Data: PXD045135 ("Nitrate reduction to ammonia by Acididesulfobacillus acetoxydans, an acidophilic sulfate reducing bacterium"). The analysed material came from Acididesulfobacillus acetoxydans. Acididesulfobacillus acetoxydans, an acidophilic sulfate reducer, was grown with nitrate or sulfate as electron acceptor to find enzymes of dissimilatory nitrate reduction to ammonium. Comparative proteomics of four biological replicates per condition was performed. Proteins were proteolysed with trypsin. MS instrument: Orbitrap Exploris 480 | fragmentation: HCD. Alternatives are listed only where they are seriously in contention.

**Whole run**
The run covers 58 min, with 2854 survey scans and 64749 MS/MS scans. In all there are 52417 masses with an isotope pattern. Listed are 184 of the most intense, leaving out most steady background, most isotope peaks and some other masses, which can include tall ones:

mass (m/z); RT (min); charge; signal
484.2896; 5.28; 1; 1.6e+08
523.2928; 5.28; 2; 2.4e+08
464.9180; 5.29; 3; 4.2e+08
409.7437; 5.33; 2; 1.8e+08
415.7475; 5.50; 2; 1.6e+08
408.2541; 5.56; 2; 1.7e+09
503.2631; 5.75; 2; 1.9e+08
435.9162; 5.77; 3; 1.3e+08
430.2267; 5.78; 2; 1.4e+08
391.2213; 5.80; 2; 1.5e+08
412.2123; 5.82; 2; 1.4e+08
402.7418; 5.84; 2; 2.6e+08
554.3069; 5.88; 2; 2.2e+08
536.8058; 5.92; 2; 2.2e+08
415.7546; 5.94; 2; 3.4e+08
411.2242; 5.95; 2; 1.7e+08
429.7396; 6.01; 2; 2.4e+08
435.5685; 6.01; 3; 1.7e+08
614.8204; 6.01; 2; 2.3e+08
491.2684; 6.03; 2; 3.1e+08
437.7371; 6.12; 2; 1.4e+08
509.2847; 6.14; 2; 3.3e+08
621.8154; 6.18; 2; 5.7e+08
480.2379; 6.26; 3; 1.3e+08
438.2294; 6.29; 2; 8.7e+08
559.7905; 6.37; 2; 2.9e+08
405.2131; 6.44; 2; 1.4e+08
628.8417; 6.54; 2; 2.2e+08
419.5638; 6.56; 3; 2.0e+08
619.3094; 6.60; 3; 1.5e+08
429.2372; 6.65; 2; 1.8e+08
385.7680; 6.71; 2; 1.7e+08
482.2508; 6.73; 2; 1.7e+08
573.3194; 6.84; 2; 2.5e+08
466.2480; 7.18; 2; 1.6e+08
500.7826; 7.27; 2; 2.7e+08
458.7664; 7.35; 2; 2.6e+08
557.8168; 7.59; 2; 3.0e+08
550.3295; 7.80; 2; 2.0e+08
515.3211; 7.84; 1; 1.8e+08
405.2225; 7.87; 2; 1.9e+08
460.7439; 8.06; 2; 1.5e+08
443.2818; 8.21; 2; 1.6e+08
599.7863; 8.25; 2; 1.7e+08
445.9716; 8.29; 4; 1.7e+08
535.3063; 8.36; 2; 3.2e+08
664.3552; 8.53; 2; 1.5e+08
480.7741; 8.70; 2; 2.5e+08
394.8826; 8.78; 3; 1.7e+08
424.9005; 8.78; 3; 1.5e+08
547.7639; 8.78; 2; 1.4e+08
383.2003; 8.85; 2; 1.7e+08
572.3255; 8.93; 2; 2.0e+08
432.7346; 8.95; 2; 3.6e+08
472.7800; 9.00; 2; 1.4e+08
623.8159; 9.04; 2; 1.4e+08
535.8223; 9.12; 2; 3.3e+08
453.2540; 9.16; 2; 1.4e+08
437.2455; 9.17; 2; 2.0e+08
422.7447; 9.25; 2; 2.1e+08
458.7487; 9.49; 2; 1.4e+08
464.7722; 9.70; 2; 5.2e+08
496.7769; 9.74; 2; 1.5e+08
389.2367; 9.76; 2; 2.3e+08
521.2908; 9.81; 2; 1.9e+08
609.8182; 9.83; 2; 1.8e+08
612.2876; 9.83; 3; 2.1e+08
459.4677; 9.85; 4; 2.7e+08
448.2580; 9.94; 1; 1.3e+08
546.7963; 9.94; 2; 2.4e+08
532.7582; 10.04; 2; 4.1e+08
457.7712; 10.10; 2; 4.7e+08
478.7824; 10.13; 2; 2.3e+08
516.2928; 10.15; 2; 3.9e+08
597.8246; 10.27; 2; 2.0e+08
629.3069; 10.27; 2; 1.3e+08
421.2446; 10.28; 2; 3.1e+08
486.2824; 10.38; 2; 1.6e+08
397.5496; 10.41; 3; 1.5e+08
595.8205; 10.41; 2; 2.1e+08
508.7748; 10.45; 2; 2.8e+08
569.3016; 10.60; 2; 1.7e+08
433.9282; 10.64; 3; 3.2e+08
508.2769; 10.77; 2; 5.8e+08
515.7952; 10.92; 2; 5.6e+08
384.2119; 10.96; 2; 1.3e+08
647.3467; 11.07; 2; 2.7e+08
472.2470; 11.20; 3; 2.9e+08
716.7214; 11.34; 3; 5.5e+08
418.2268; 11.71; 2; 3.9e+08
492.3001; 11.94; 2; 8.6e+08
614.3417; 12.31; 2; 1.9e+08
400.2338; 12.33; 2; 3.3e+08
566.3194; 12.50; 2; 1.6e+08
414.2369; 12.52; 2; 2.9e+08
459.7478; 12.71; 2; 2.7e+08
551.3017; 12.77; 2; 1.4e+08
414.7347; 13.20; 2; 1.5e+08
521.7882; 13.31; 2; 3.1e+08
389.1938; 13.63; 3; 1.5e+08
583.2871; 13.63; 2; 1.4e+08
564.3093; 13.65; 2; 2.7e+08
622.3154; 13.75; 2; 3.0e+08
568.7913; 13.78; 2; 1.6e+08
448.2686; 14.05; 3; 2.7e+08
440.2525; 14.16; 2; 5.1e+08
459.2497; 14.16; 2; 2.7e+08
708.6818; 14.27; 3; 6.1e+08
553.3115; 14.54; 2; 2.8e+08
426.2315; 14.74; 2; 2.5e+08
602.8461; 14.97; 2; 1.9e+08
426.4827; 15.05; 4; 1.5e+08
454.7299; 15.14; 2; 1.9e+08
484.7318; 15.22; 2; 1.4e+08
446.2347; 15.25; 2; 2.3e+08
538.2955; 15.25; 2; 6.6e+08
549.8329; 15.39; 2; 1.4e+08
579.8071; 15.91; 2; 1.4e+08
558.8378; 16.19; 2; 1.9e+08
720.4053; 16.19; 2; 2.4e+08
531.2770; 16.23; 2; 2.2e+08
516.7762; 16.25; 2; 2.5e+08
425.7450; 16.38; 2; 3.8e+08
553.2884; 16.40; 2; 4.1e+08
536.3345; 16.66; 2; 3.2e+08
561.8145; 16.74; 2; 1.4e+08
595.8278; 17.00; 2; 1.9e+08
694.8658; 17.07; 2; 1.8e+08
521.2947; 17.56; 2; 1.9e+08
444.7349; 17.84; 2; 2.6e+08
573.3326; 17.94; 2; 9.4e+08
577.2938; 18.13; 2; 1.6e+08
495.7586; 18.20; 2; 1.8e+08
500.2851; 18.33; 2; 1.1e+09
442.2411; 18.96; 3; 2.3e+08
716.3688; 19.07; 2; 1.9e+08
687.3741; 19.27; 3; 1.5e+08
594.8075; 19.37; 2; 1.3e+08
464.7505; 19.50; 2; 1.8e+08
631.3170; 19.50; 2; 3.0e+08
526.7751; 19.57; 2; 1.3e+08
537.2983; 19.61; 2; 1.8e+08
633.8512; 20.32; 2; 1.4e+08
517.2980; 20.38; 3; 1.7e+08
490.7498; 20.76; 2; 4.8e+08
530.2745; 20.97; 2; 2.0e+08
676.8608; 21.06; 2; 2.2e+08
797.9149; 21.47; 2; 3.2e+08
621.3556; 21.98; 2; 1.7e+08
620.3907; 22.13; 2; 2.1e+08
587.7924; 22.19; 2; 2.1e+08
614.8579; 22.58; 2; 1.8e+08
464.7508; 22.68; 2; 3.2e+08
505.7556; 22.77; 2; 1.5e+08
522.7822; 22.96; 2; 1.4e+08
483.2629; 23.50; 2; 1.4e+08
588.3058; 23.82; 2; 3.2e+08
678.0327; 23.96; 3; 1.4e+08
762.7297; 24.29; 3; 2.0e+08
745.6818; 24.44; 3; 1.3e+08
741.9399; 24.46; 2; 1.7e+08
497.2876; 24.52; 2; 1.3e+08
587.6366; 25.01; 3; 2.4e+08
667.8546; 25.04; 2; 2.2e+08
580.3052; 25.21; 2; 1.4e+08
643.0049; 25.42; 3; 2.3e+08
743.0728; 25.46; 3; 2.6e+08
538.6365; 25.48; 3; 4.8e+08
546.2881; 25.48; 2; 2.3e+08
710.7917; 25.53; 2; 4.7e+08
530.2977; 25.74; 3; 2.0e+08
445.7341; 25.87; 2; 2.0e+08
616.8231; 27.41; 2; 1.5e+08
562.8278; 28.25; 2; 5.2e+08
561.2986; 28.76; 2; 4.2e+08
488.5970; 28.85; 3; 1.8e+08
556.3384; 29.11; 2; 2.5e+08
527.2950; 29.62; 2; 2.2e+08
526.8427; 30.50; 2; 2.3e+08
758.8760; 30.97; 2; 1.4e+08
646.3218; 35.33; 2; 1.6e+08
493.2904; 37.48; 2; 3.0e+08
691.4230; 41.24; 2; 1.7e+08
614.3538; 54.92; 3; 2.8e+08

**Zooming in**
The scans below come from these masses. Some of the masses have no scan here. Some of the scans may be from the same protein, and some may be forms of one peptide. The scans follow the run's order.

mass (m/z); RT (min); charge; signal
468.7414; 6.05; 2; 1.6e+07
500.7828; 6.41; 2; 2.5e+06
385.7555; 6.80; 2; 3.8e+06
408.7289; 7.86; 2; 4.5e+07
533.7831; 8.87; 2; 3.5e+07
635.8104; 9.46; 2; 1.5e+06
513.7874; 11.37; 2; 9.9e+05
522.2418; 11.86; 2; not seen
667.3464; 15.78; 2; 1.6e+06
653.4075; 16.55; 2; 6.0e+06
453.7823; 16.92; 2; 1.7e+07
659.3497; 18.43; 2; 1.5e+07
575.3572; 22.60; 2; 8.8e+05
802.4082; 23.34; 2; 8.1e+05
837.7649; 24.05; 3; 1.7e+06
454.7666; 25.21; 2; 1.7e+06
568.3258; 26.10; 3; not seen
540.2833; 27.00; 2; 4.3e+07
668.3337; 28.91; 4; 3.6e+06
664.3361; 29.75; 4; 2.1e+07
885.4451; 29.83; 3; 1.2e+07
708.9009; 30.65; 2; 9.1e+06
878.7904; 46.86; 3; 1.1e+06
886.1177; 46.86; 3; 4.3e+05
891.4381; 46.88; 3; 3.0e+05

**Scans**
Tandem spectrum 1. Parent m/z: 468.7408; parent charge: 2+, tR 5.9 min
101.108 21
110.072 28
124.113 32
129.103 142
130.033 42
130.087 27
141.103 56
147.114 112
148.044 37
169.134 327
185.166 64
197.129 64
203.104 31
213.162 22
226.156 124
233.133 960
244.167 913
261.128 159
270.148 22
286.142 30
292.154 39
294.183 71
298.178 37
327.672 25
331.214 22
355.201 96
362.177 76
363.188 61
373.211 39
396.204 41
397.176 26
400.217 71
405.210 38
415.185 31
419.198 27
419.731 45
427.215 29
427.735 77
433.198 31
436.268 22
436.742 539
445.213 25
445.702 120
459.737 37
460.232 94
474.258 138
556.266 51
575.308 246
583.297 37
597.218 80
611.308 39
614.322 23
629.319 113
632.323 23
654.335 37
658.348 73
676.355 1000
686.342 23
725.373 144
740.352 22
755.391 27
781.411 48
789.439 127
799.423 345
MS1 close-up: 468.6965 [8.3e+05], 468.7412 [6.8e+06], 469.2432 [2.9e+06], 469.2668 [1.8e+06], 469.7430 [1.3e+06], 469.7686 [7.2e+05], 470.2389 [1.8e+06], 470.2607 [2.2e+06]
Rank 1: M(+15.99)ITTTEPK, probability 99%
From: Stage IV sporulation protein A (DEACI_2607, A0A8S0Y3G1)
Assigned peaks:
676.355  y6
233.133  a2
244.167  y2
436.742  prec-CH4SO++
575.308  y5
261.128  b2
129.103  y1-H2O
474.258  y4
789.439  y7
226.156  y2-H2O
629.319  b6-CH4SO
147.114  y1
355.201  y3-H2O
460.232  prec-NH3++
362.177  b3
658.348  y6-H2O
197.129  b2-CH4SO
373.211  y3
298.178  b3-CH4SO
459.737  prec-H2O++
203.104  TT internal
433.198  TTTE internal
130.087  y1-NH3
445.213  b4-H2O
101.108  immonium K

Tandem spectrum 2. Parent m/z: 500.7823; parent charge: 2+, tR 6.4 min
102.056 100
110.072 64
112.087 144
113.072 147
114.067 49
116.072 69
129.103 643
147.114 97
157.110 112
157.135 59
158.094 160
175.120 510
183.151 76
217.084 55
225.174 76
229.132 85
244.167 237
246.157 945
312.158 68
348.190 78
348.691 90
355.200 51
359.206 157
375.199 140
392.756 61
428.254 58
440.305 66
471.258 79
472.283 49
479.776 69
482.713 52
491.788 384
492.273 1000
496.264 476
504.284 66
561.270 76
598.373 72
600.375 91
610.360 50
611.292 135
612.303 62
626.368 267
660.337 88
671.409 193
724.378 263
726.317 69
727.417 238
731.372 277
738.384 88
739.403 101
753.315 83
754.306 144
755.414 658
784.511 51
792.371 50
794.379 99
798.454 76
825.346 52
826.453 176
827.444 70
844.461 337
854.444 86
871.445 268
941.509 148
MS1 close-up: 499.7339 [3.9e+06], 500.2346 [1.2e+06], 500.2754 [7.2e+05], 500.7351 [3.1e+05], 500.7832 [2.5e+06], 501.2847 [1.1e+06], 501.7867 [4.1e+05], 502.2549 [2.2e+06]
Rank 1: RIAVGEEAR, probability 99%
From: Cell shape-determining protein MreB (mreB, A0A8S0W6C3)
Assigned peaks:
492.273  prec-NH3++
246.157  y2
755.414  b7
175.120  y1
491.788  prec-H2O++
844.461  y8
731.372  y7
626.368  b6
727.417  a7
826.453  b8
158.094  y1-NH3
112.087  immonium R-NH3
375.199  y3
157.110  y1-H2O
102.056  immonium E
660.337  y6
738.384  b7-NH3
229.132  y2-NH3
561.270  y5
798.454  a8
598.373  a6
827.444  y8-NH3
440.305  b4

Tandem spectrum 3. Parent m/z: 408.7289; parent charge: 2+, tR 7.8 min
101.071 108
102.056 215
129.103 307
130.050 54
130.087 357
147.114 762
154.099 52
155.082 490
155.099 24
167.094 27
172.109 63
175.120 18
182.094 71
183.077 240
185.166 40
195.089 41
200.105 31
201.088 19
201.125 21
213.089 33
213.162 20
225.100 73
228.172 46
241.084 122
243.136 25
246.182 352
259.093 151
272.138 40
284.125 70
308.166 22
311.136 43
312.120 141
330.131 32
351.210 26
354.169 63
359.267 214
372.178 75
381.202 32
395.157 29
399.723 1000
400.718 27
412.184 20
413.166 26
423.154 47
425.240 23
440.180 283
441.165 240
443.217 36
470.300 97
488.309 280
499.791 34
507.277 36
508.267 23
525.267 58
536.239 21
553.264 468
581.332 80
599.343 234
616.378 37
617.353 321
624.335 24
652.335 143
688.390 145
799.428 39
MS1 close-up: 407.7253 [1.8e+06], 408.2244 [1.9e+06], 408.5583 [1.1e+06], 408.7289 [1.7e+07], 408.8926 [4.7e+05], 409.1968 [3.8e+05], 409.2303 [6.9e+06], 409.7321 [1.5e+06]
Rank 1: QAEELVK, probability 99%
From: Stage IV sporulation protein A (DEACI_2607, A0A8S0Y3G1)
Assigned peaks:
399.723  prec-H2O++
147.114  y1
553.264  b5-H2O
130.087  y1-NH3
246.182  y2
617.353  y5
129.103  y1-H2O
440.180  b4-H2O
488.309  y4
183.077  b2-NH3
441.165  b4-NH3
599.343  y5-H2O
102.056  immonium E
359.267  y3
259.093  EE internal
688.390  y6
652.335  b6-H2O
312.120  b3-NH3
241.084  EE-H2O internal
101.071  a1
470.300  y4-H2O
372.178  EEL internal
182.094  b2-H2O
172.109  a2
354.169  EEL-H2O internal
228.172  y2-H2O
311.136  b3-H2O
185.166  LV-CO internal
443.217  AEEL internal
330.131  AEE internal
200.105  b2
243.136  EL internal
213.162  LV internal
201.088  AE internal

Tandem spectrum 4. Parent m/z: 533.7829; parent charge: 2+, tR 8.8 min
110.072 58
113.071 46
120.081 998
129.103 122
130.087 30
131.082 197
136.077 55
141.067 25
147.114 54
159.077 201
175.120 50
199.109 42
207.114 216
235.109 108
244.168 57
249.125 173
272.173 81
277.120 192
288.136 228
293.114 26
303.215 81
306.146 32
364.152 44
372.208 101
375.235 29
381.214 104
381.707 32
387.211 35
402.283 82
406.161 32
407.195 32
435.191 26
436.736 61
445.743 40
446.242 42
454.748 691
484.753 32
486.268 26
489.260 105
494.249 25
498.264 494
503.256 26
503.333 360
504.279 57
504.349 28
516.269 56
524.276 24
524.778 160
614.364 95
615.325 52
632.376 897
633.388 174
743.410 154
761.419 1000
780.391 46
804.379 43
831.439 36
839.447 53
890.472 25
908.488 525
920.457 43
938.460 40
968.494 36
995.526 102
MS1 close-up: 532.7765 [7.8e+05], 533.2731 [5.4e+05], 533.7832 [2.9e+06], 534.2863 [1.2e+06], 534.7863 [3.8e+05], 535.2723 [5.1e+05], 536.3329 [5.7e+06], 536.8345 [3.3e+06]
Rank 1: ASFEETVRK, probability 99%
From: Stage IV sporulation protein A (DEACI_2607, A0A8S0Y3G1)
Assigned peaks:
761.419  y6
120.081  immonium F
632.376  y5
454.748  y7++
908.488  y7
498.264  y8++
503.333  y4
288.136  b3-H2O
207.114  SF-CO internal
159.077  b2
131.082  a2
277.120  FE internal
249.125  FE-CO internal
524.778  prec-H2O++
743.410  y6-H2O
129.103  y1-H2O
235.109  SF internal
489.260  y8-H2O++
381.214  y6++
995.526  y8
372.208  y6-H2O++
614.364  y5-H2O
402.283  y3
303.215  y2
147.114  y1
364.152  SFE internal
920.457  b8
446.242  y7-H2O++ M+1
445.743  y7-H2O++
406.161  FEE internal
407.195  a4
306.146  b3
130.087  y1-NH3
435.191  b4
486.268  ETVR internal
141.067  b2-H2O
890.472  y7-H2O

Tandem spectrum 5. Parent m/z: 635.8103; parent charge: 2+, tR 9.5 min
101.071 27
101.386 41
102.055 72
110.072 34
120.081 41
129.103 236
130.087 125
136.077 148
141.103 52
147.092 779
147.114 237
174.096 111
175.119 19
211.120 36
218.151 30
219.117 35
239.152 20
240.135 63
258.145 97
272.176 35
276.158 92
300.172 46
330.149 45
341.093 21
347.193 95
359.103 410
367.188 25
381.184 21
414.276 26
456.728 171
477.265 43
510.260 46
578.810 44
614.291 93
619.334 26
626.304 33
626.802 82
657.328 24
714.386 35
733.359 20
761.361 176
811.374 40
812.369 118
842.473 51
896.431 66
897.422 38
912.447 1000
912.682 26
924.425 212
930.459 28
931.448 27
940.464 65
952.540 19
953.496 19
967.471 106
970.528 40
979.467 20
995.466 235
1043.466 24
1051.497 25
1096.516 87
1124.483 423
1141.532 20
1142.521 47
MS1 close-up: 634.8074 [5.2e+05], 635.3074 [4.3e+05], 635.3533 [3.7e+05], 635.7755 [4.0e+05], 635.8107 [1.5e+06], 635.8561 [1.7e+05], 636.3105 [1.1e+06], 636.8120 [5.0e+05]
Rank 1: AREQEFYAEK, probability 99%
From: CxxC-x17-CxxC domain protein (DEACI_1344, A0A8S0XBB4)
Assigned peaks:
147.114  y1
129.103  y1-H2O
995.466  b8
924.425  b7
761.361  b6
136.077  immonium Y
130.087  y1-NH3
967.471  a8
258.145  y2-H2O
347.193  y3
614.291  b5
276.158  y2
626.802  prec-H2O++
102.055  immonium E
896.431  y7-H2O
510.260  y4
120.081  immonium F
211.120  b2-NH3
101.071  immonium Q
657.328  y5
1043.466  y8
381.184  b6++

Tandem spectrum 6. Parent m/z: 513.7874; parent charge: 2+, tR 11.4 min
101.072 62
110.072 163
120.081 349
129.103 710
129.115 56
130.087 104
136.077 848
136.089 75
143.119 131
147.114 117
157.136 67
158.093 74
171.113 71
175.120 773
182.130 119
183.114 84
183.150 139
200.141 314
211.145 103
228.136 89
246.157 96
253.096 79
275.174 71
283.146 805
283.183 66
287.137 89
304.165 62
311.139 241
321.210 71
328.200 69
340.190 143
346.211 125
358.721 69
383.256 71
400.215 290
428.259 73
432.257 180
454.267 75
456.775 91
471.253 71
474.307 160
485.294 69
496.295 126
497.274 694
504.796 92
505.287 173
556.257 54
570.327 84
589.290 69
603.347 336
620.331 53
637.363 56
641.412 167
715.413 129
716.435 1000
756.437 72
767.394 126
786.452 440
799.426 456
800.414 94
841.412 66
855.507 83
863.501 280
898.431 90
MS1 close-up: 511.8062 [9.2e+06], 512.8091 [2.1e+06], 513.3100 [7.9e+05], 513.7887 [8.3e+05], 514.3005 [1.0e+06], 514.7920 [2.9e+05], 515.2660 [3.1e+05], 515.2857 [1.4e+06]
Rank 1: YFLEKAGAK, probability 99%
From: Cell shape-determining protein MreB (mreB, A0A8S0W6C3)
Assigned peaks:
716.435  y7
136.077  immonium Y
283.146  a2
129.103  y1-H2O
120.081  immonium F
603.347  y6
200.141  y2-H2O
863.501  y8
311.139  b2
432.257  y8++
474.307  y5
346.211  y4
147.114  y1
130.087  y1-NH3
275.174  y3
358.721  y7++
328.200  y4-H2O

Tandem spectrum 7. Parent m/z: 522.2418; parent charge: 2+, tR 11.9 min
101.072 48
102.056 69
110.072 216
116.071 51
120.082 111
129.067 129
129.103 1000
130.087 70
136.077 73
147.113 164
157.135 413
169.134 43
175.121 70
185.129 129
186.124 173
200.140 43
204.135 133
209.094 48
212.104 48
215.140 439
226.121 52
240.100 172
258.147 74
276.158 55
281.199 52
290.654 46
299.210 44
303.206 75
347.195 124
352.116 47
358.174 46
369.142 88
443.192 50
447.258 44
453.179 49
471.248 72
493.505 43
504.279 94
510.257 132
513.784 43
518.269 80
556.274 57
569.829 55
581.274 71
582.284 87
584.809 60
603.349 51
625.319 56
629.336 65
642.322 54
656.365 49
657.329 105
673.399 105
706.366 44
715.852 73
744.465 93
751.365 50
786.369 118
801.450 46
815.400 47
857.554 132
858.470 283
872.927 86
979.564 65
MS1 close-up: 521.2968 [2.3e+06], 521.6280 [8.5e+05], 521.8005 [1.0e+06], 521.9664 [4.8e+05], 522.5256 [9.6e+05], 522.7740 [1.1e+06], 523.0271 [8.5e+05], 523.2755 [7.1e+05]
Relative to scan 5, this peptide measures about 227.14 Da lighter. Shared peaks include scan 5's y1, y2, y3, y4 and y5.
Rank 1: EQEFYAEK, probability 99%
From: CxxC-x17-CxxC domain protein (DEACI_1344, A0A8S0XBB4)
Assigned peaks:
129.103  y1-H2O
240.100  b2-H2O
147.113  y1
510.257  y4
347.195  y3
786.369  y6
120.082  immonium F
657.329  y5
369.142  b3-H2O
258.147  y2-H2O
136.077  immonium Y
130.087  y1-NH3
102.056  a1
276.158  y2
101.072  immonium Q
Looks chimeric with: GKLALIATQK [z=2] - b2 186.124, b3 299.210, y4 447.258, y7 744.465, y8 857.554

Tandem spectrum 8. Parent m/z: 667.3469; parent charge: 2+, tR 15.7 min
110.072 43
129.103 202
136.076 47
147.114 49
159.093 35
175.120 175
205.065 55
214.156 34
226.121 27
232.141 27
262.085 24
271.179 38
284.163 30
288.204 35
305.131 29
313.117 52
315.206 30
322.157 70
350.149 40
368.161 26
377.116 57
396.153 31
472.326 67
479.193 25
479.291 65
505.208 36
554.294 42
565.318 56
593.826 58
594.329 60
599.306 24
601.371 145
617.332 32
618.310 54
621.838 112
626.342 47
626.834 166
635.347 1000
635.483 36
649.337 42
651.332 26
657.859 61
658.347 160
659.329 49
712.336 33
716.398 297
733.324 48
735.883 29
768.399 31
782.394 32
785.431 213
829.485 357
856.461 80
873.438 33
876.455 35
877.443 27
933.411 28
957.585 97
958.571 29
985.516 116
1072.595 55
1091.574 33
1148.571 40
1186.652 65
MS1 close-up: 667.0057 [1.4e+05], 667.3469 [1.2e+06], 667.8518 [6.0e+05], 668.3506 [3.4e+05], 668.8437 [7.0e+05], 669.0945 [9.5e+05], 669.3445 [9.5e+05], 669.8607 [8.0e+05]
Rank 1: M(+15.99)GGDKLDEAIIR, probability 99%
From: Cell shape-determining protein MreB (mreB, A0A8S0W6C3)
Assigned peaks:
635.347  prec-CH4SO++
829.485  y7
716.398  y6
175.120  y1
658.347  prec-H2O++
601.371  y5
957.585  y8
472.326  y4
1186.652  y11
479.291  y8++
594.329  y11++ M+1
593.826  y11++
377.116  b4
565.318  y10++
205.065  b2
1072.595  y9
313.117  b4-CH4SO
733.324  b7
554.294  b6-CH4SO
271.179  y2-NH3
505.208  b5
288.204  y2
933.411  b9
262.085  b3

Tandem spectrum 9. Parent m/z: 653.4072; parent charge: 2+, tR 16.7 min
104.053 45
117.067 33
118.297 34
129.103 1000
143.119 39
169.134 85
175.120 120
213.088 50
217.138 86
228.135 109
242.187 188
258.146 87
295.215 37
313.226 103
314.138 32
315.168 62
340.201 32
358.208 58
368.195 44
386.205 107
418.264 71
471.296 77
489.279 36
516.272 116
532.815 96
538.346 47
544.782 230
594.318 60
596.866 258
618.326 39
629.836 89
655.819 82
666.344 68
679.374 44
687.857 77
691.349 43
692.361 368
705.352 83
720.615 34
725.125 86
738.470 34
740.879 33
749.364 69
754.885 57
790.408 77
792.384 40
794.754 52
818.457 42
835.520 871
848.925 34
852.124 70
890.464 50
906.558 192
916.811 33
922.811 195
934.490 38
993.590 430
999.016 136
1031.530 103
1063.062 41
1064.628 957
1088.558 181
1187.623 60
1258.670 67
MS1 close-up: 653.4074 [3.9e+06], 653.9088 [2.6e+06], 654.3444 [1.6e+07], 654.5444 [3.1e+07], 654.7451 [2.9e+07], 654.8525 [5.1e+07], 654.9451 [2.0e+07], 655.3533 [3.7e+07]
Rank 1: LKASAPSLHILR, probability 99%
From: Stage IV sporulation protein A (DEACI_2607, A0A8S0Y3G1)
Assigned peaks:
1064.628  y10
835.520  y7
993.590  y9
596.866  y11++
906.558  y8
242.187  b2
175.120  y1
313.226  b3
532.815  y10++
471.296  b5
418.264  y7++
358.208  KASA internal
538.346  y4
295.215  b3-H2O
738.470  y6
Looks chimeric with: SGIIMPDTAKEKPQEGEVVAVGPGKMEKGER [z=5] - b3 258.146, y4 489.279, y5 618.326, y6 749.364, y9 1031.530, y10 1088.558, y11 1187.623, y12 1258.670

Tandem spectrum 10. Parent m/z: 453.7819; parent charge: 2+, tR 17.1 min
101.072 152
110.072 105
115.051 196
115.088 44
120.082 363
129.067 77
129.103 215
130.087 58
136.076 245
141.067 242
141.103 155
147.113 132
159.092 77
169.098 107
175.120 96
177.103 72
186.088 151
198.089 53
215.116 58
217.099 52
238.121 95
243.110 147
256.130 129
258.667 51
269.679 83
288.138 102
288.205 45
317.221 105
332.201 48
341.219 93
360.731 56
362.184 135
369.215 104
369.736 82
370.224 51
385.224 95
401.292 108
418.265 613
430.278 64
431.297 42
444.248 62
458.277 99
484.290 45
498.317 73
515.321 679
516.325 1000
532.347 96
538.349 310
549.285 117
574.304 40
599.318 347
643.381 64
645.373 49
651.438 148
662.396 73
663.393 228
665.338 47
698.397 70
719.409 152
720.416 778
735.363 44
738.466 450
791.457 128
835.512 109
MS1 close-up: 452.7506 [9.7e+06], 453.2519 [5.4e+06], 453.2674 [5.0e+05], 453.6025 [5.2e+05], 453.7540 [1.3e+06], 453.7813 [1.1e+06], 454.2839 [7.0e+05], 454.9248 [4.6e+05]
Relative to scan 9, this peptide measures about 399.25 Da lighter. Recurring here: that scan's y1, y4, y6, y7 and y7++.
Rank 1: APSLHILR, probability 99%
From: Stage IV sporulation protein A (DEACI_2607, A0A8S0Y3G1)
Assigned peaks:
418.265  y7++
738.466  y6
538.349  y4
141.103  a2
651.438  y5
256.130  b3
835.512  y7
401.292  y3
169.098  b2
110.072  immonium H
369.215  b4
175.120  y1
238.121  b3-H2O
341.219  a4
269.679  y4++
369.736  y6++
360.731  y6-H2O++
288.205  y2

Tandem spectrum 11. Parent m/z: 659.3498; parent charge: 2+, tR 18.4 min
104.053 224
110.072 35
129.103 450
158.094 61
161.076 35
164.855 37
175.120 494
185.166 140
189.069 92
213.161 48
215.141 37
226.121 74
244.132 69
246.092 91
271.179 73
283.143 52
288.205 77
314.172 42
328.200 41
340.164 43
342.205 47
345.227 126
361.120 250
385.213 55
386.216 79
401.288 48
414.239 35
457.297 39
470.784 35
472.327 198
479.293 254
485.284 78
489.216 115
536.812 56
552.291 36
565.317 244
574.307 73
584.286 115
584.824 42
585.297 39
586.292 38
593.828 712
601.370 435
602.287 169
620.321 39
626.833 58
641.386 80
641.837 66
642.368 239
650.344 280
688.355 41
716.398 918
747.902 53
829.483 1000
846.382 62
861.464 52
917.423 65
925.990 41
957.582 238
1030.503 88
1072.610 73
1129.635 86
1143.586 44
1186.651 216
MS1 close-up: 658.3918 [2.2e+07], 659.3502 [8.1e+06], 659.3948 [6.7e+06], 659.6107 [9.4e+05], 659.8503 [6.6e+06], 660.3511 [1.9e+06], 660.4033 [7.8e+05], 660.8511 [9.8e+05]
Relative to scan 8, this peptide measures about 15.99 Da lighter. Shared peaks include that scan's y6, y7, y8, y8++, y9, y10++, y11 and y11++. Shifted by that mass: scan 8's b2 to 189.069, b3 to 246.092, b4 to 361.120, b5 to 489.216.
Rank 1: MGGDKLDEAIIR, probability 99%
From: Cell shape-determining protein MreB (mreB, A0A8S0W6C3)
Assigned peaks:
829.483  y7
716.398  y6
593.828  y11++
175.120  y1
601.370  y5
650.344  prec-H2O++
479.293  y8++
361.120  b4
565.317  y10++
957.582  y8
104.053  immonium M
1186.651  y11
472.327  y4
584.286  b6-H2O
489.216  b5
189.069  b2
246.092  b3
1030.503  b10
1129.635  y10
288.205  y2
1072.610  y9
271.179  y2-NH3
244.132  DK internal
158.094  y1-NH3
536.812  y9++
401.288  y3
1143.586  b11
584.824  y11-H2O++
314.172  EAI internal
470.784  y8-NH3++
161.076  a2
414.239  GDKL internal

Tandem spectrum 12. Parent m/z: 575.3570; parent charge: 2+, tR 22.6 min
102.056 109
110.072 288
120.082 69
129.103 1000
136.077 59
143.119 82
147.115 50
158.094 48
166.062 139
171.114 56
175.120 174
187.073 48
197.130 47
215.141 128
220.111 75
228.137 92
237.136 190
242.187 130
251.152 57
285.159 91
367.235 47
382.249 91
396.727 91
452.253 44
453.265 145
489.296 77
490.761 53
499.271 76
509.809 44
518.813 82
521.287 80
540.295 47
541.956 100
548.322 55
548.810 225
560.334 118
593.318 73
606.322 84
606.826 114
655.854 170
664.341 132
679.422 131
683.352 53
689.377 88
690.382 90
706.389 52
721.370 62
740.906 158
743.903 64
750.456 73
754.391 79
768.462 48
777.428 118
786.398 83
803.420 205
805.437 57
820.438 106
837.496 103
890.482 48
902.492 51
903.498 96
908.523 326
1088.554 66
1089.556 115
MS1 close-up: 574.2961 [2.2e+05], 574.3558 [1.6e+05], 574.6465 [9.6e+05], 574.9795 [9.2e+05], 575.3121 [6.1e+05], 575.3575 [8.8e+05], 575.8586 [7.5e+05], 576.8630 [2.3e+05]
Compared with scan 9, the neutral mass is about 156.10 Da lighter. Recurring here: that scan's b2. Shifted by that mass: that scan's y4 to 382.249 (y3 here), y7 to 679.422 (y6 here), y8 to 750.456 (y7 here), y9 to 837.496 (y8 here), y10 to 908.523 (y9 here).
Rank 1: LKASAPSLHIL, probability 99%
From: Stage IV sporulation protein A (DEACI_2607, A0A8S0Y3G1)
Assigned peaks:
908.523  y9
110.072  immonium H
453.265  b9++
679.422  y6
242.187  b2
837.496  y8
382.249  y3
518.813  y10++
750.456  y7
548.322  PSLHI internal
768.462  b8
509.809  b10++

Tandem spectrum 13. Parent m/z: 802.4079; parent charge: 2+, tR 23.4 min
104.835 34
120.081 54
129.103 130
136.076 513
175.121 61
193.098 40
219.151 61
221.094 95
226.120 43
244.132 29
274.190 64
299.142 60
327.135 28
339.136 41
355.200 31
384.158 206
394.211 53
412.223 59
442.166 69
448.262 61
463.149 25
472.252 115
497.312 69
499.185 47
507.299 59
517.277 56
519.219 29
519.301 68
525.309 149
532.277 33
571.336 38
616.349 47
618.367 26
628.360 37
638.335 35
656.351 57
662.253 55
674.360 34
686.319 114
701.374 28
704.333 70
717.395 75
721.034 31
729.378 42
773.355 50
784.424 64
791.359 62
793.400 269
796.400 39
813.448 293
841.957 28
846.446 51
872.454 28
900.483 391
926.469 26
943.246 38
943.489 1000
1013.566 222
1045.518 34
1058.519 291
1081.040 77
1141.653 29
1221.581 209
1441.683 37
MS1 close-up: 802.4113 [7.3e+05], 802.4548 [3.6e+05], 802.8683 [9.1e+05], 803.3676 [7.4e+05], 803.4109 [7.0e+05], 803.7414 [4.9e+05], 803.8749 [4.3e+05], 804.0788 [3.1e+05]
Rank 1: EW(+31.99)DKLSPAIEEVR, probability 85%
From: Stage IV sporulation protein A (DEACI_2607, A0A8S0Y3G1)
Assigned peaks:
900.483  y8
813.448  y7
793.400  prec-H2O++
1013.566  y9
686.319  b5-H2O
704.333  b5
274.190  y2
791.359  b6
175.121  y1
773.355  b6-H2O
729.378  y12-NH3++
571.336  y10++
532.277  y4
1141.653  y10
463.149  b3

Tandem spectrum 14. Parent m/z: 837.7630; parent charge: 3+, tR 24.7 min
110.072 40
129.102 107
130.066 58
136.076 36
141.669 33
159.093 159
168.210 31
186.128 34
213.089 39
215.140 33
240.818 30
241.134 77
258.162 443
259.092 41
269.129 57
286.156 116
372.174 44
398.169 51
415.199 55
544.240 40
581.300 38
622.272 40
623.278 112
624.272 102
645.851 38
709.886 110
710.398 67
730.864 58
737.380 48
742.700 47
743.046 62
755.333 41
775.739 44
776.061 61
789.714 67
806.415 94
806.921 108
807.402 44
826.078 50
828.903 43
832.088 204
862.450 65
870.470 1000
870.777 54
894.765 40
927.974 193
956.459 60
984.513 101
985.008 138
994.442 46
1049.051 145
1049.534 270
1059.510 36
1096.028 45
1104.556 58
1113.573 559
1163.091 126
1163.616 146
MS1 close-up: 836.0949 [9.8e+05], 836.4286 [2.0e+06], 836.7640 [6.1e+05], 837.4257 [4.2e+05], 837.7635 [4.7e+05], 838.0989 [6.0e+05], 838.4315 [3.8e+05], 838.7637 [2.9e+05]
Rank 1: WVEELDPSHPVRASFEETVRK, probability 90%
From: Stage IV sporulation protein A (DEACI_2607, A0A8S0Y3G1)
Assigned peaks:
870.470  y15++
1113.573  y19++
258.162  a2
1049.534  y9-NH3
832.088  prec-NH3+++
927.974  y16++
159.093  immonium W
1049.051  y18++
985.008  y17++ M+1
1163.091  y20++
286.156  b2
709.886  y12++
129.102  y1-H2O
984.513  y17++
1104.556  y19-H2O++
415.199  b3
1096.028  b19-H2O++
259.092  EE internal
110.072  immonium H
544.240  b4
213.089  DP internal

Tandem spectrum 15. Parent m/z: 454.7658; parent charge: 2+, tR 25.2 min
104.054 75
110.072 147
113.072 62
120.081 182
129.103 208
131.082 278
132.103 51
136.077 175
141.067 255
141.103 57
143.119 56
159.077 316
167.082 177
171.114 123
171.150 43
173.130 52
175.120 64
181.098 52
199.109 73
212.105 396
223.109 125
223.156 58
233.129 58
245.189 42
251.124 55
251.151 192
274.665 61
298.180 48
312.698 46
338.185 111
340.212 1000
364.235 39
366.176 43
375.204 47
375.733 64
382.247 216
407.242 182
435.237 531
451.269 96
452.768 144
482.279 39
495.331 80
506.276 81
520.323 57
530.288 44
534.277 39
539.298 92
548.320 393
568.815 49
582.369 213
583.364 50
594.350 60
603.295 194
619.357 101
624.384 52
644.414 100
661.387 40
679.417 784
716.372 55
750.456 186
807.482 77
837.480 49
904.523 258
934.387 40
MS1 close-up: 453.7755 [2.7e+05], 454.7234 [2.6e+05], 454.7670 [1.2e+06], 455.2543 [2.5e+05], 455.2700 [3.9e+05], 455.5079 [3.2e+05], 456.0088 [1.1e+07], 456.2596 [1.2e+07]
Relative to scan 12, this peptide measures about 241.18 Da lighter. Recurring here: that scan's y3, y6, y7 and y8.
Rank 1: ASAPSLHIL, probability 99%
From: Stage IV sporulation protein A (DEACI_2607, A0A8S0Y3G1)
Assigned peaks:
340.212  y6++
679.417  y6
435.237  PSLH internal
212.105  b3-H2O
548.320  PSLHI internal
159.077  b2
131.082  a2
141.067  b2-H2O
382.247  y3
582.369  y5
251.151  LH internal
750.456  y7
110.072  immonium H
338.185  SLH internal
451.269  SLHI internal
495.331  y4
375.733  y7++
223.156  LH-CO internal
132.103  y1
837.480  y8
298.180  PSL internal
245.189  y2
364.235  y3-H2O

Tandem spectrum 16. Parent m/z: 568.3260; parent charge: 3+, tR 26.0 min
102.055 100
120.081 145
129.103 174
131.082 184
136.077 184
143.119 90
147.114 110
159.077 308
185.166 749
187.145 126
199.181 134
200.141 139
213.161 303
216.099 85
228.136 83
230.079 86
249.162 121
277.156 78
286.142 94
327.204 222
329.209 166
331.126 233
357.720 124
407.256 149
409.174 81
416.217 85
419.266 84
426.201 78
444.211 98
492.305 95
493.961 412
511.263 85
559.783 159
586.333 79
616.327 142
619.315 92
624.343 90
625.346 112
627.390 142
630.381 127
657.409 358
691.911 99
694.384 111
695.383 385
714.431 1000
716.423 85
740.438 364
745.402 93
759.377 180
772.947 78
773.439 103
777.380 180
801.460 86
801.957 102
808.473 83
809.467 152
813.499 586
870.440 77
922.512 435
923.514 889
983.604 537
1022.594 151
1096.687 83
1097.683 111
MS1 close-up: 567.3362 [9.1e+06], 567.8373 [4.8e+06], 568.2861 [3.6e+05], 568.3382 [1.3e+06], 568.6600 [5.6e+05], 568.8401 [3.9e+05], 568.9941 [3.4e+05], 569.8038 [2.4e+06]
Rank 1: TGGDIYIGIVGPVRTGK, probability 99%
From: Stage IV sporulation protein A (DEACI_2607, A0A8S0Y3G1)
Assigned peaks:
714.431  y7
185.166  IV-CO internal
813.499  y8
983.604  y10
657.409  y6
159.077  b2
213.161  IV internal
331.126  b4
327.204  GIVG internal
136.077  immonium Y
131.082  a2
759.377  b8-H2O
777.380  b8
129.103  y1-H2O
329.209  y6++
407.256  y8++
630.381  y12++
357.720  y7++
249.162  IY-CO internal
1097.683  y11 M+1
147.114  y1
801.957  y16++ M+1
444.211  b5
492.305  y10++
286.142  GDI internal
801.460  y16++
230.079  GGD internal
216.099  b3
416.217  a5
1096.687  y11
277.156  IY internal
772.947  y15++
426.201  b5-H2O

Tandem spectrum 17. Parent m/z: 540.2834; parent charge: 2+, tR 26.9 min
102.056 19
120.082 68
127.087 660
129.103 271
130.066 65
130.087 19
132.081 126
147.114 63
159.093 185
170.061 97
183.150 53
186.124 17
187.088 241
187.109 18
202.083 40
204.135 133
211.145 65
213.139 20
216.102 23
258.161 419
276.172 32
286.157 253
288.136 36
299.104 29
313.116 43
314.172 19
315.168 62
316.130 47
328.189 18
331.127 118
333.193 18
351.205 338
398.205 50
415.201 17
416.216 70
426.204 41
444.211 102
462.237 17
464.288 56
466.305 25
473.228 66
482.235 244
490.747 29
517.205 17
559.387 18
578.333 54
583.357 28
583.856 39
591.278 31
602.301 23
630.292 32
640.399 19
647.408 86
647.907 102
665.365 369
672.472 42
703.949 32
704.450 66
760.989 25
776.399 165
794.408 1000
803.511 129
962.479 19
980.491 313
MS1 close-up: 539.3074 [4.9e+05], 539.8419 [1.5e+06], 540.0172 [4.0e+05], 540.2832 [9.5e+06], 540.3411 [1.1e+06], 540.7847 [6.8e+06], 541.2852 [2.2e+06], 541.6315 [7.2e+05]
Rank 1: VWESNIFGK, probability 99%
From: Stage IV sporulation protein A (DEACI_2607, A0A8S0Y3G1)
Assigned peaks:
794.408  y7
258.161  a2
665.365  y6
351.205  y3
980.491  y8
129.103  y1-H2O
286.157  b2
482.235  y8-NH3++
159.093  immonium W
776.399  y7-H2O
204.135  y2
331.127  ESN internal
444.211  ESNI internal
120.082  immonium F
147.114  y1
315.168  SNI internal
464.288  y4
578.333  y5
316.130  WE internal
313.116  ESN-H2O internal
202.083  SN internal
288.136  WE-CO internal
490.747  y8++
130.087  y1-NH3
102.056  immonium E
962.479  y8-H2O
333.193  y3-H2O
187.109  y2-NH3
462.237  SNIF internal
415.201  b3
517.205  WESN internal
186.124  y2-H2O

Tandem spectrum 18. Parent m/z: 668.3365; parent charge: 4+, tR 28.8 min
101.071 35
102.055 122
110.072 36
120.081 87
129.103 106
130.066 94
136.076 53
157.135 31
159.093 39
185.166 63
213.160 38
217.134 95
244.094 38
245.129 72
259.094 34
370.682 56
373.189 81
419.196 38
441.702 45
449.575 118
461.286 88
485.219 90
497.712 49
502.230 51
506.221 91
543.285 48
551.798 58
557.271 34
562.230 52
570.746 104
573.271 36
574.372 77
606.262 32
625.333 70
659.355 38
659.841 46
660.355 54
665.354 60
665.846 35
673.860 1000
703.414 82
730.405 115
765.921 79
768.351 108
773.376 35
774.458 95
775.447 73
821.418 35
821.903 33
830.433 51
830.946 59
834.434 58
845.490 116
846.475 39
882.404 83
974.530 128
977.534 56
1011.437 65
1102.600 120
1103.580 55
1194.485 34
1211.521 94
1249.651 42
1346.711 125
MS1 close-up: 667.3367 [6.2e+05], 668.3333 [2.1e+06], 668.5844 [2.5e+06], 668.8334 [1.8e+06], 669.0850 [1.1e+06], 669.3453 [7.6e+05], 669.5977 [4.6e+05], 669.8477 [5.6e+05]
Rank 1: M(+15.99)VHTPWNEEAIPFQEAAEIGTRK, probability 99%
From: Stage IV sporulation protein A (DEACI_2607, A0A8S0Y3G1)
Assigned peaks:
673.860  y12++
974.530  y9
1346.711  y12
102.055  immonium E
1102.600  y10
449.575  y12+++
845.490  y8
730.405  y13++
768.351  b6
129.103  y1-H2O
570.746  b9++
217.134  PF-CO internal
774.458  y7
1211.521  b10
506.221  b8++
485.219  b4
461.286  y4
120.081  immonium F
882.404  b7
703.414  y6
373.189  PFQ internal
765.921  y14++
574.372  y5
245.129  PF internal
625.333  y11++
1011.437  b8
665.354  y12-NH3++
551.798  y10++
562.230  b9-NH3++
502.230  PFQE internal
830.433  y15++
497.712  b8-NH3++
543.285  y10-NH3++
441.702  b7++
1249.651  y11
159.093  immonium W
244.094  NE internal
573.271  PFQEA internal
110.072  immonium H
101.071  immonium Q
259.094  EE internal
1194.485  b10-NH3
606.262  b10++

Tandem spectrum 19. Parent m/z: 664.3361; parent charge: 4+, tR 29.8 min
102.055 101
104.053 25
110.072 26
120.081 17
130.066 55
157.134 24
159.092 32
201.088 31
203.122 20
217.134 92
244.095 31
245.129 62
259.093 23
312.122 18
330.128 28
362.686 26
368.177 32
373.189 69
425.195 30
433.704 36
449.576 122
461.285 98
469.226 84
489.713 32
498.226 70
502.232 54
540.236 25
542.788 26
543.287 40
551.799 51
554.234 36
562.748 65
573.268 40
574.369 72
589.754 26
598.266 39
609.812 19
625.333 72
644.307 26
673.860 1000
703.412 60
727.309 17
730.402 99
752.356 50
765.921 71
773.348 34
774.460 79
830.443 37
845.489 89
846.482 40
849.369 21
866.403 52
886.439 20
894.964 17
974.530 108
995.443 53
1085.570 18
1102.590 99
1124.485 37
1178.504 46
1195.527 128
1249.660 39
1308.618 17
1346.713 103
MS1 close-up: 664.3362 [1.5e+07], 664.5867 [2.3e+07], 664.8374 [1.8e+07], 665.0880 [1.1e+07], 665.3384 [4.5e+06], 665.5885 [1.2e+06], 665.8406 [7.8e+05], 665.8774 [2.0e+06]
Compared with scan 18, the neutral mass is about 16.00 Da lighter. Recurring here: that scan's y11, y11++, y12, y12++, y12+++, y13++, y14++ and y15++. Moved by the same mass, divided by the ion's charge: that scan's b4 to 469.226, b6 to 752.356, b7 to 866.403, b7++ to 433.704, b8 to 995.443.
Rank 1: MVHTPWNEEAIPFQEAAEIGTRK, probability 99%
From: Stage IV sporulation protein A (DEACI_2607, A0A8S0Y3G1)
Assigned peaks:
673.860  y12++
1195.527  b10
449.576  y12+++
974.530  y9
1346.713  y12
102.055  immonium E
1102.590  y10
730.402  y13++
461.285  y4
217.134  PF-CO internal
845.489  y8
469.226  b4
574.369  y5
625.333  y11++
765.921  y14++
498.226  b8++
373.189  PFQ internal
562.748  b9++
245.129  PF internal
703.412  y6
502.232  PFQE internal
995.443  b8
866.403  b7
551.799  y10++
752.356  b6
1178.504  b10-NH3
543.287  y10-NH3++
573.268  PFQEA internal
598.266  b10++
1249.660  y11
1124.485  b9
830.443  y15++
433.704  b7++
554.234  b9-NH3++
368.177  b3
489.713  b8-NH3++
159.092  immonium W
201.088  EA internal
244.095  NE internal
425.195  b7-NH3++
330.128  EEA internal
644.307  PFQEAA internal
110.072  immonium H
589.754  b10-NH3++
542.788  y10-H2O++
104.053  immonium M
259.093  EE internal
849.369  b7-NH3
203.122  a2
1085.570  y10-NH3
312.122  EEA-H2O internal
727.309  PWNEEA internal
1308.618  b11
894.964  y16++
120.081  immonium F

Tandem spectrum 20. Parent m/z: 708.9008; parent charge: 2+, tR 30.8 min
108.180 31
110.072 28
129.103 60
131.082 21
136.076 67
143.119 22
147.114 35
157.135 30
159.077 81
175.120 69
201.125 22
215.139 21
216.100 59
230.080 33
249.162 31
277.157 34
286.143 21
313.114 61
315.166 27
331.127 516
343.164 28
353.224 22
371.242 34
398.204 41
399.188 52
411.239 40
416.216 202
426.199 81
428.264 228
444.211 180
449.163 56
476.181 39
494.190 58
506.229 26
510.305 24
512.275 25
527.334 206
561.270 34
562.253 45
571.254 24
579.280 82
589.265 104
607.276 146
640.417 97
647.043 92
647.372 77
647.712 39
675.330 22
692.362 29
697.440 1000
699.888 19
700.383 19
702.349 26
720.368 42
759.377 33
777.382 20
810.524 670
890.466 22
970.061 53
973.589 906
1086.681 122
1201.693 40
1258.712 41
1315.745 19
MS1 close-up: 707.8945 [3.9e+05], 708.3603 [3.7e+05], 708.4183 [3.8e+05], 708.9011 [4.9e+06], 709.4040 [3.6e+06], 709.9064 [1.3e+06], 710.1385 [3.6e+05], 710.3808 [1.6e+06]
Relative to scan 16, this peptide measures about 286.17 Da lighter. Shared peaks include that scan's b2, b3, b4, b5 and b8. Shifted by that mass: that scan's y6 to 371.242 (y3 here), y7 to 428.264 (y4 here), y8 to 527.334 (y5 here), y10 to 697.440 (y7 here), y11 to 810.524 (y8 here).
Rank 1: TGGDIYIGIVGPVR, probability 99%
From: Stage IV sporulation protein A (DEACI_2607, A0A8S0Y3G1)
Assigned peaks:
697.440  y7
973.589  y9
810.524  y8
331.127  b4
428.264  y4
527.334  y5
416.216  a5
444.211  b5
607.276  b6
1086.681  y10
589.265  b6-H2O
640.417  y6
579.280  a6
159.077  b2
426.199  b5-H2O
175.120  y1
136.076  immonium Y
313.114  b4-H2O
216.100  b3
1258.712  y12
1201.693  y11
411.239  y4-NH3
371.242  y3
277.157  IY internal
759.377  b8-H2O
230.080  GGD internal
249.162  IY-CO internal
343.164  GGDI internal
702.349  b7-H2O
510.305  y5-NH3
890.466  b9
131.082  a2
286.143  GDI internal
777.382  b8
700.383  prec-NH3++
1315.745  y13
699.888  prec-H2O++

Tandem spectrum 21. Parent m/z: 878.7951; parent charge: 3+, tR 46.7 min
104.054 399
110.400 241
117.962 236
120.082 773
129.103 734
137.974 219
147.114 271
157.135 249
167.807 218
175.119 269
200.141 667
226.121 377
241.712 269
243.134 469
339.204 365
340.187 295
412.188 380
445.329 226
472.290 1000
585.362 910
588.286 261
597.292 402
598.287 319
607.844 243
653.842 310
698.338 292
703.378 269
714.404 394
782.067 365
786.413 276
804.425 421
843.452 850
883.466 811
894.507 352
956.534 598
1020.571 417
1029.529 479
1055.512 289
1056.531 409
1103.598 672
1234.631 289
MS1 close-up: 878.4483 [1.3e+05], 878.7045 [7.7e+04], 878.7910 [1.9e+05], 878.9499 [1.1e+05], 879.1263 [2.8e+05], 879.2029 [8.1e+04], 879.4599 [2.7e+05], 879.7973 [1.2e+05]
Rank 1: NIGYGVVTPQLEEMFLEEPELVK, probability 90%
From: Stage IV sporulation protein A (DEACI_2607, A0A8S0Y3G1)
Assigned peaks:
585.362  y5
843.452  y7
883.466  b9-H2O
120.082  immonium F
129.103  y1-H2O
1103.598  y9
200.141  a2
956.534  y8
1029.529  b10
243.134  LE internal
804.425  b8
597.292  PQLEE internal
104.054  immonium M
714.404  y6
226.121  PQ internal
339.204  PQL internal
340.187  PEL internal
1234.631  y10
786.413  b8-H2O
147.114  y1
703.378  b7

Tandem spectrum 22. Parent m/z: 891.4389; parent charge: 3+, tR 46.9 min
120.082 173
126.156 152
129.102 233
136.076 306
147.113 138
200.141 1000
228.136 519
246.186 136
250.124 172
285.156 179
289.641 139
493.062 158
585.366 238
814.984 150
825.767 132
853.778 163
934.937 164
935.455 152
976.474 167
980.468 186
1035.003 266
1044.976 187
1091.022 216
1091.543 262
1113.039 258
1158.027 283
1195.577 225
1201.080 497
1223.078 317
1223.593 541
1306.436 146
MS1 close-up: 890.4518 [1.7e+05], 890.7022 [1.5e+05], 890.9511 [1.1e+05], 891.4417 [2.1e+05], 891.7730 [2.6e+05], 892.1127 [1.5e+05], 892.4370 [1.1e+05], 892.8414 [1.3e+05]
Rank 1: NIGYGVVTPQLEEMFLEEPELVK + a calcium ion in place of two protons (+37.947 Da) (site open), probability 40%
From: Stage IV sporulation protein A (DEACI_2607, A0A8S0Y3G1), if the peptide is right
Assigned peaks:
200.141  a2
228.136  b2
1223.078  y21++
136.076  immonium Y
1035.003  y17++
1113.039  y19++
585.366  y5
129.102  y1-H2O
285.156  b3
120.082  immonium F
976.474  y16-H2O++
934.937  y15++
147.113  y1

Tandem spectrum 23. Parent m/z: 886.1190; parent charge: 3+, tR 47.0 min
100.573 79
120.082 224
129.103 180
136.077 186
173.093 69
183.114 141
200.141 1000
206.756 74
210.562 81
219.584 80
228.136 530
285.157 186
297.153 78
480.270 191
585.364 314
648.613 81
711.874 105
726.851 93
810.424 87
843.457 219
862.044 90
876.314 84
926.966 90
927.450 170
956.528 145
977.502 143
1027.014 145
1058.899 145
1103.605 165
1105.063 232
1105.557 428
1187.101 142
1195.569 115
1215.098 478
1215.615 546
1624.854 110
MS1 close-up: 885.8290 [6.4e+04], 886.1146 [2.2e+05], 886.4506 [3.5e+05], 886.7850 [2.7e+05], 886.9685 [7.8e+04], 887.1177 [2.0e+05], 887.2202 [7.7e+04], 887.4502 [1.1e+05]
Rank 1: NIGYGVVTPQLEEMFLEEPELVK plus a sodium ion in place of a proton (+21.982 Da), site not determined, probability 40%
From: Stage IV sporulation protein A (DEACI_2607, A0A8S0Y3G1), if the peptide is right
Assigned peaks:
200.141  a2
228.136  b2
1215.098  y21++
1105.557  y19++ M+1
585.364  y5
1105.063  y19++
120.082  immonium F
843.457  y7
136.077  immonium Y
285.157  b3
129.103  y1-H2O
1103.605  y9
1027.014  y17++
956.528  y8
977.502  y16++
926.966  y15++

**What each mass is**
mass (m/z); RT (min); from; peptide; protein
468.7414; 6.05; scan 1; M(+15.99)ITTTEPK; Stage IV sporulation protein A (A0A8S0Y3G1)
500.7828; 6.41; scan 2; RIAVGEEAR; mreB
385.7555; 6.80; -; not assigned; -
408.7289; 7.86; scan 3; QAEELVK; Stage IV sporulation protein A (A0A8S0Y3G1)
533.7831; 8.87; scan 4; ASFEETVRK; Stage IV sporulation protein A (A0A8S0Y3G1)
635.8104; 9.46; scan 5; AREQEFYAEK; CxxC-x17-CxxC domain protein (A0A8S0XBB4)
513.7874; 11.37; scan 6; YFLEKAGAK; mreB
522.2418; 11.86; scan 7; EQEFYAEK; CxxC-x17-CxxC domain protein (A0A8S0XBB4)
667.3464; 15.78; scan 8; M(+15.99)GGDKLDEAIIR; mreB
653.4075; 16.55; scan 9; LKASAPSLHILR; Stage IV sporulation protein A (A0A8S0Y3G1)
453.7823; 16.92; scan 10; APSLHILR; Stage IV sporulation protein A (A0A8S0Y3G1)
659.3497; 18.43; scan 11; MGGDKLDEAIIR; mreB
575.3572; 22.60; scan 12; LKASAPSLHIL; Stage IV sporulation protein A (A0A8S0Y3G1)
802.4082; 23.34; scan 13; EW(+31.99)DKLSPAIEEVR; Stage IV sporulation protein A (A0A8S0Y3G1)
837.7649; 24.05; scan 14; WVEELDPSHPVRASFEETVRK; Stage IV sporulation protein A (A0A8S0Y3G1)
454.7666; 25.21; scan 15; ASAPSLHIL; Stage IV sporulation protein A (A0A8S0Y3G1)
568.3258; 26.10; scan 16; TGGDIYIGIVGPVRTGK; Stage IV sporulation protein A (A0A8S0Y3G1)
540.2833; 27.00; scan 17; VWESNIFGK; Stage IV sporulation protein A (A0A8S0Y3G1)
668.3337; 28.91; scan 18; M(+15.99)VHTPWNEEAIPFQEAAEIGTRK; Stage IV sporulation protein A (A0A8S0Y3G1)
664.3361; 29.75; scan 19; MVHTPWNEEAIPFQEAAEIGTRK; Stage IV sporulation protein A (A0A8S0Y3G1)
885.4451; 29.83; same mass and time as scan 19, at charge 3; MVHTPWNEEAIPFQEAAEIGTRK; Stage IV sporulation protein A (A0A8S0Y3G1)
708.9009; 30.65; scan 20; TGGDIYIGIVGPVR; Stage IV sporulation protein A (A0A8S0Y3G1)
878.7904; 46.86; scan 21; NIGYGVVTPQLEEMFLEEPELVK; Stage IV sporulation protein A (A0A8S0Y3G1)
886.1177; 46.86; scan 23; NIGYGVVTPQLEEMFLEEPELVK + a sodium ion in place of a proton (+21.982 Da) (site open) (only a guess); Stage IV sporulation protein A (A0A8S0Y3G1), if the peptide is right
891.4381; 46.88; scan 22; NIGYGVVTPQLEEMFLEEPELVK with a calcium ion in place of two protons (+37.947 Da); the site is not settled (only a guess); Stage IV sporulation protein A (A0A8S0Y3G1), if the peptide is right

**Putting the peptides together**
- Scans 1, 3, 4, 9, 10, 12, 13, 14, 15, 16, 17, 18, 19, 20 and 21: 14 peptides of Stage IV sporulation protein A (DEACI_2607, A0A8S0Y3G1). These scans cover residues 14-30, 67-74, 119-141, 250-270, 351-386, 395-406, 422-428 and 441-449 of its 494 residues. Scans 22 and 23 may belong here too.
- Scans 2, 6, 8 and 11: 3 peptides of Cell shape-determining protein MreB (mreB, A0A8S0W6C3). These scans cover residues 62-70, 103-111 and 199-210 of its 350 residues.
- Scans 5 and 7: 2 peptides of CxxC-x17-CxxC domain protein (DEACI_1344, A0A8S0XBB4). These scans cover residues 20-29 of its 100 residues.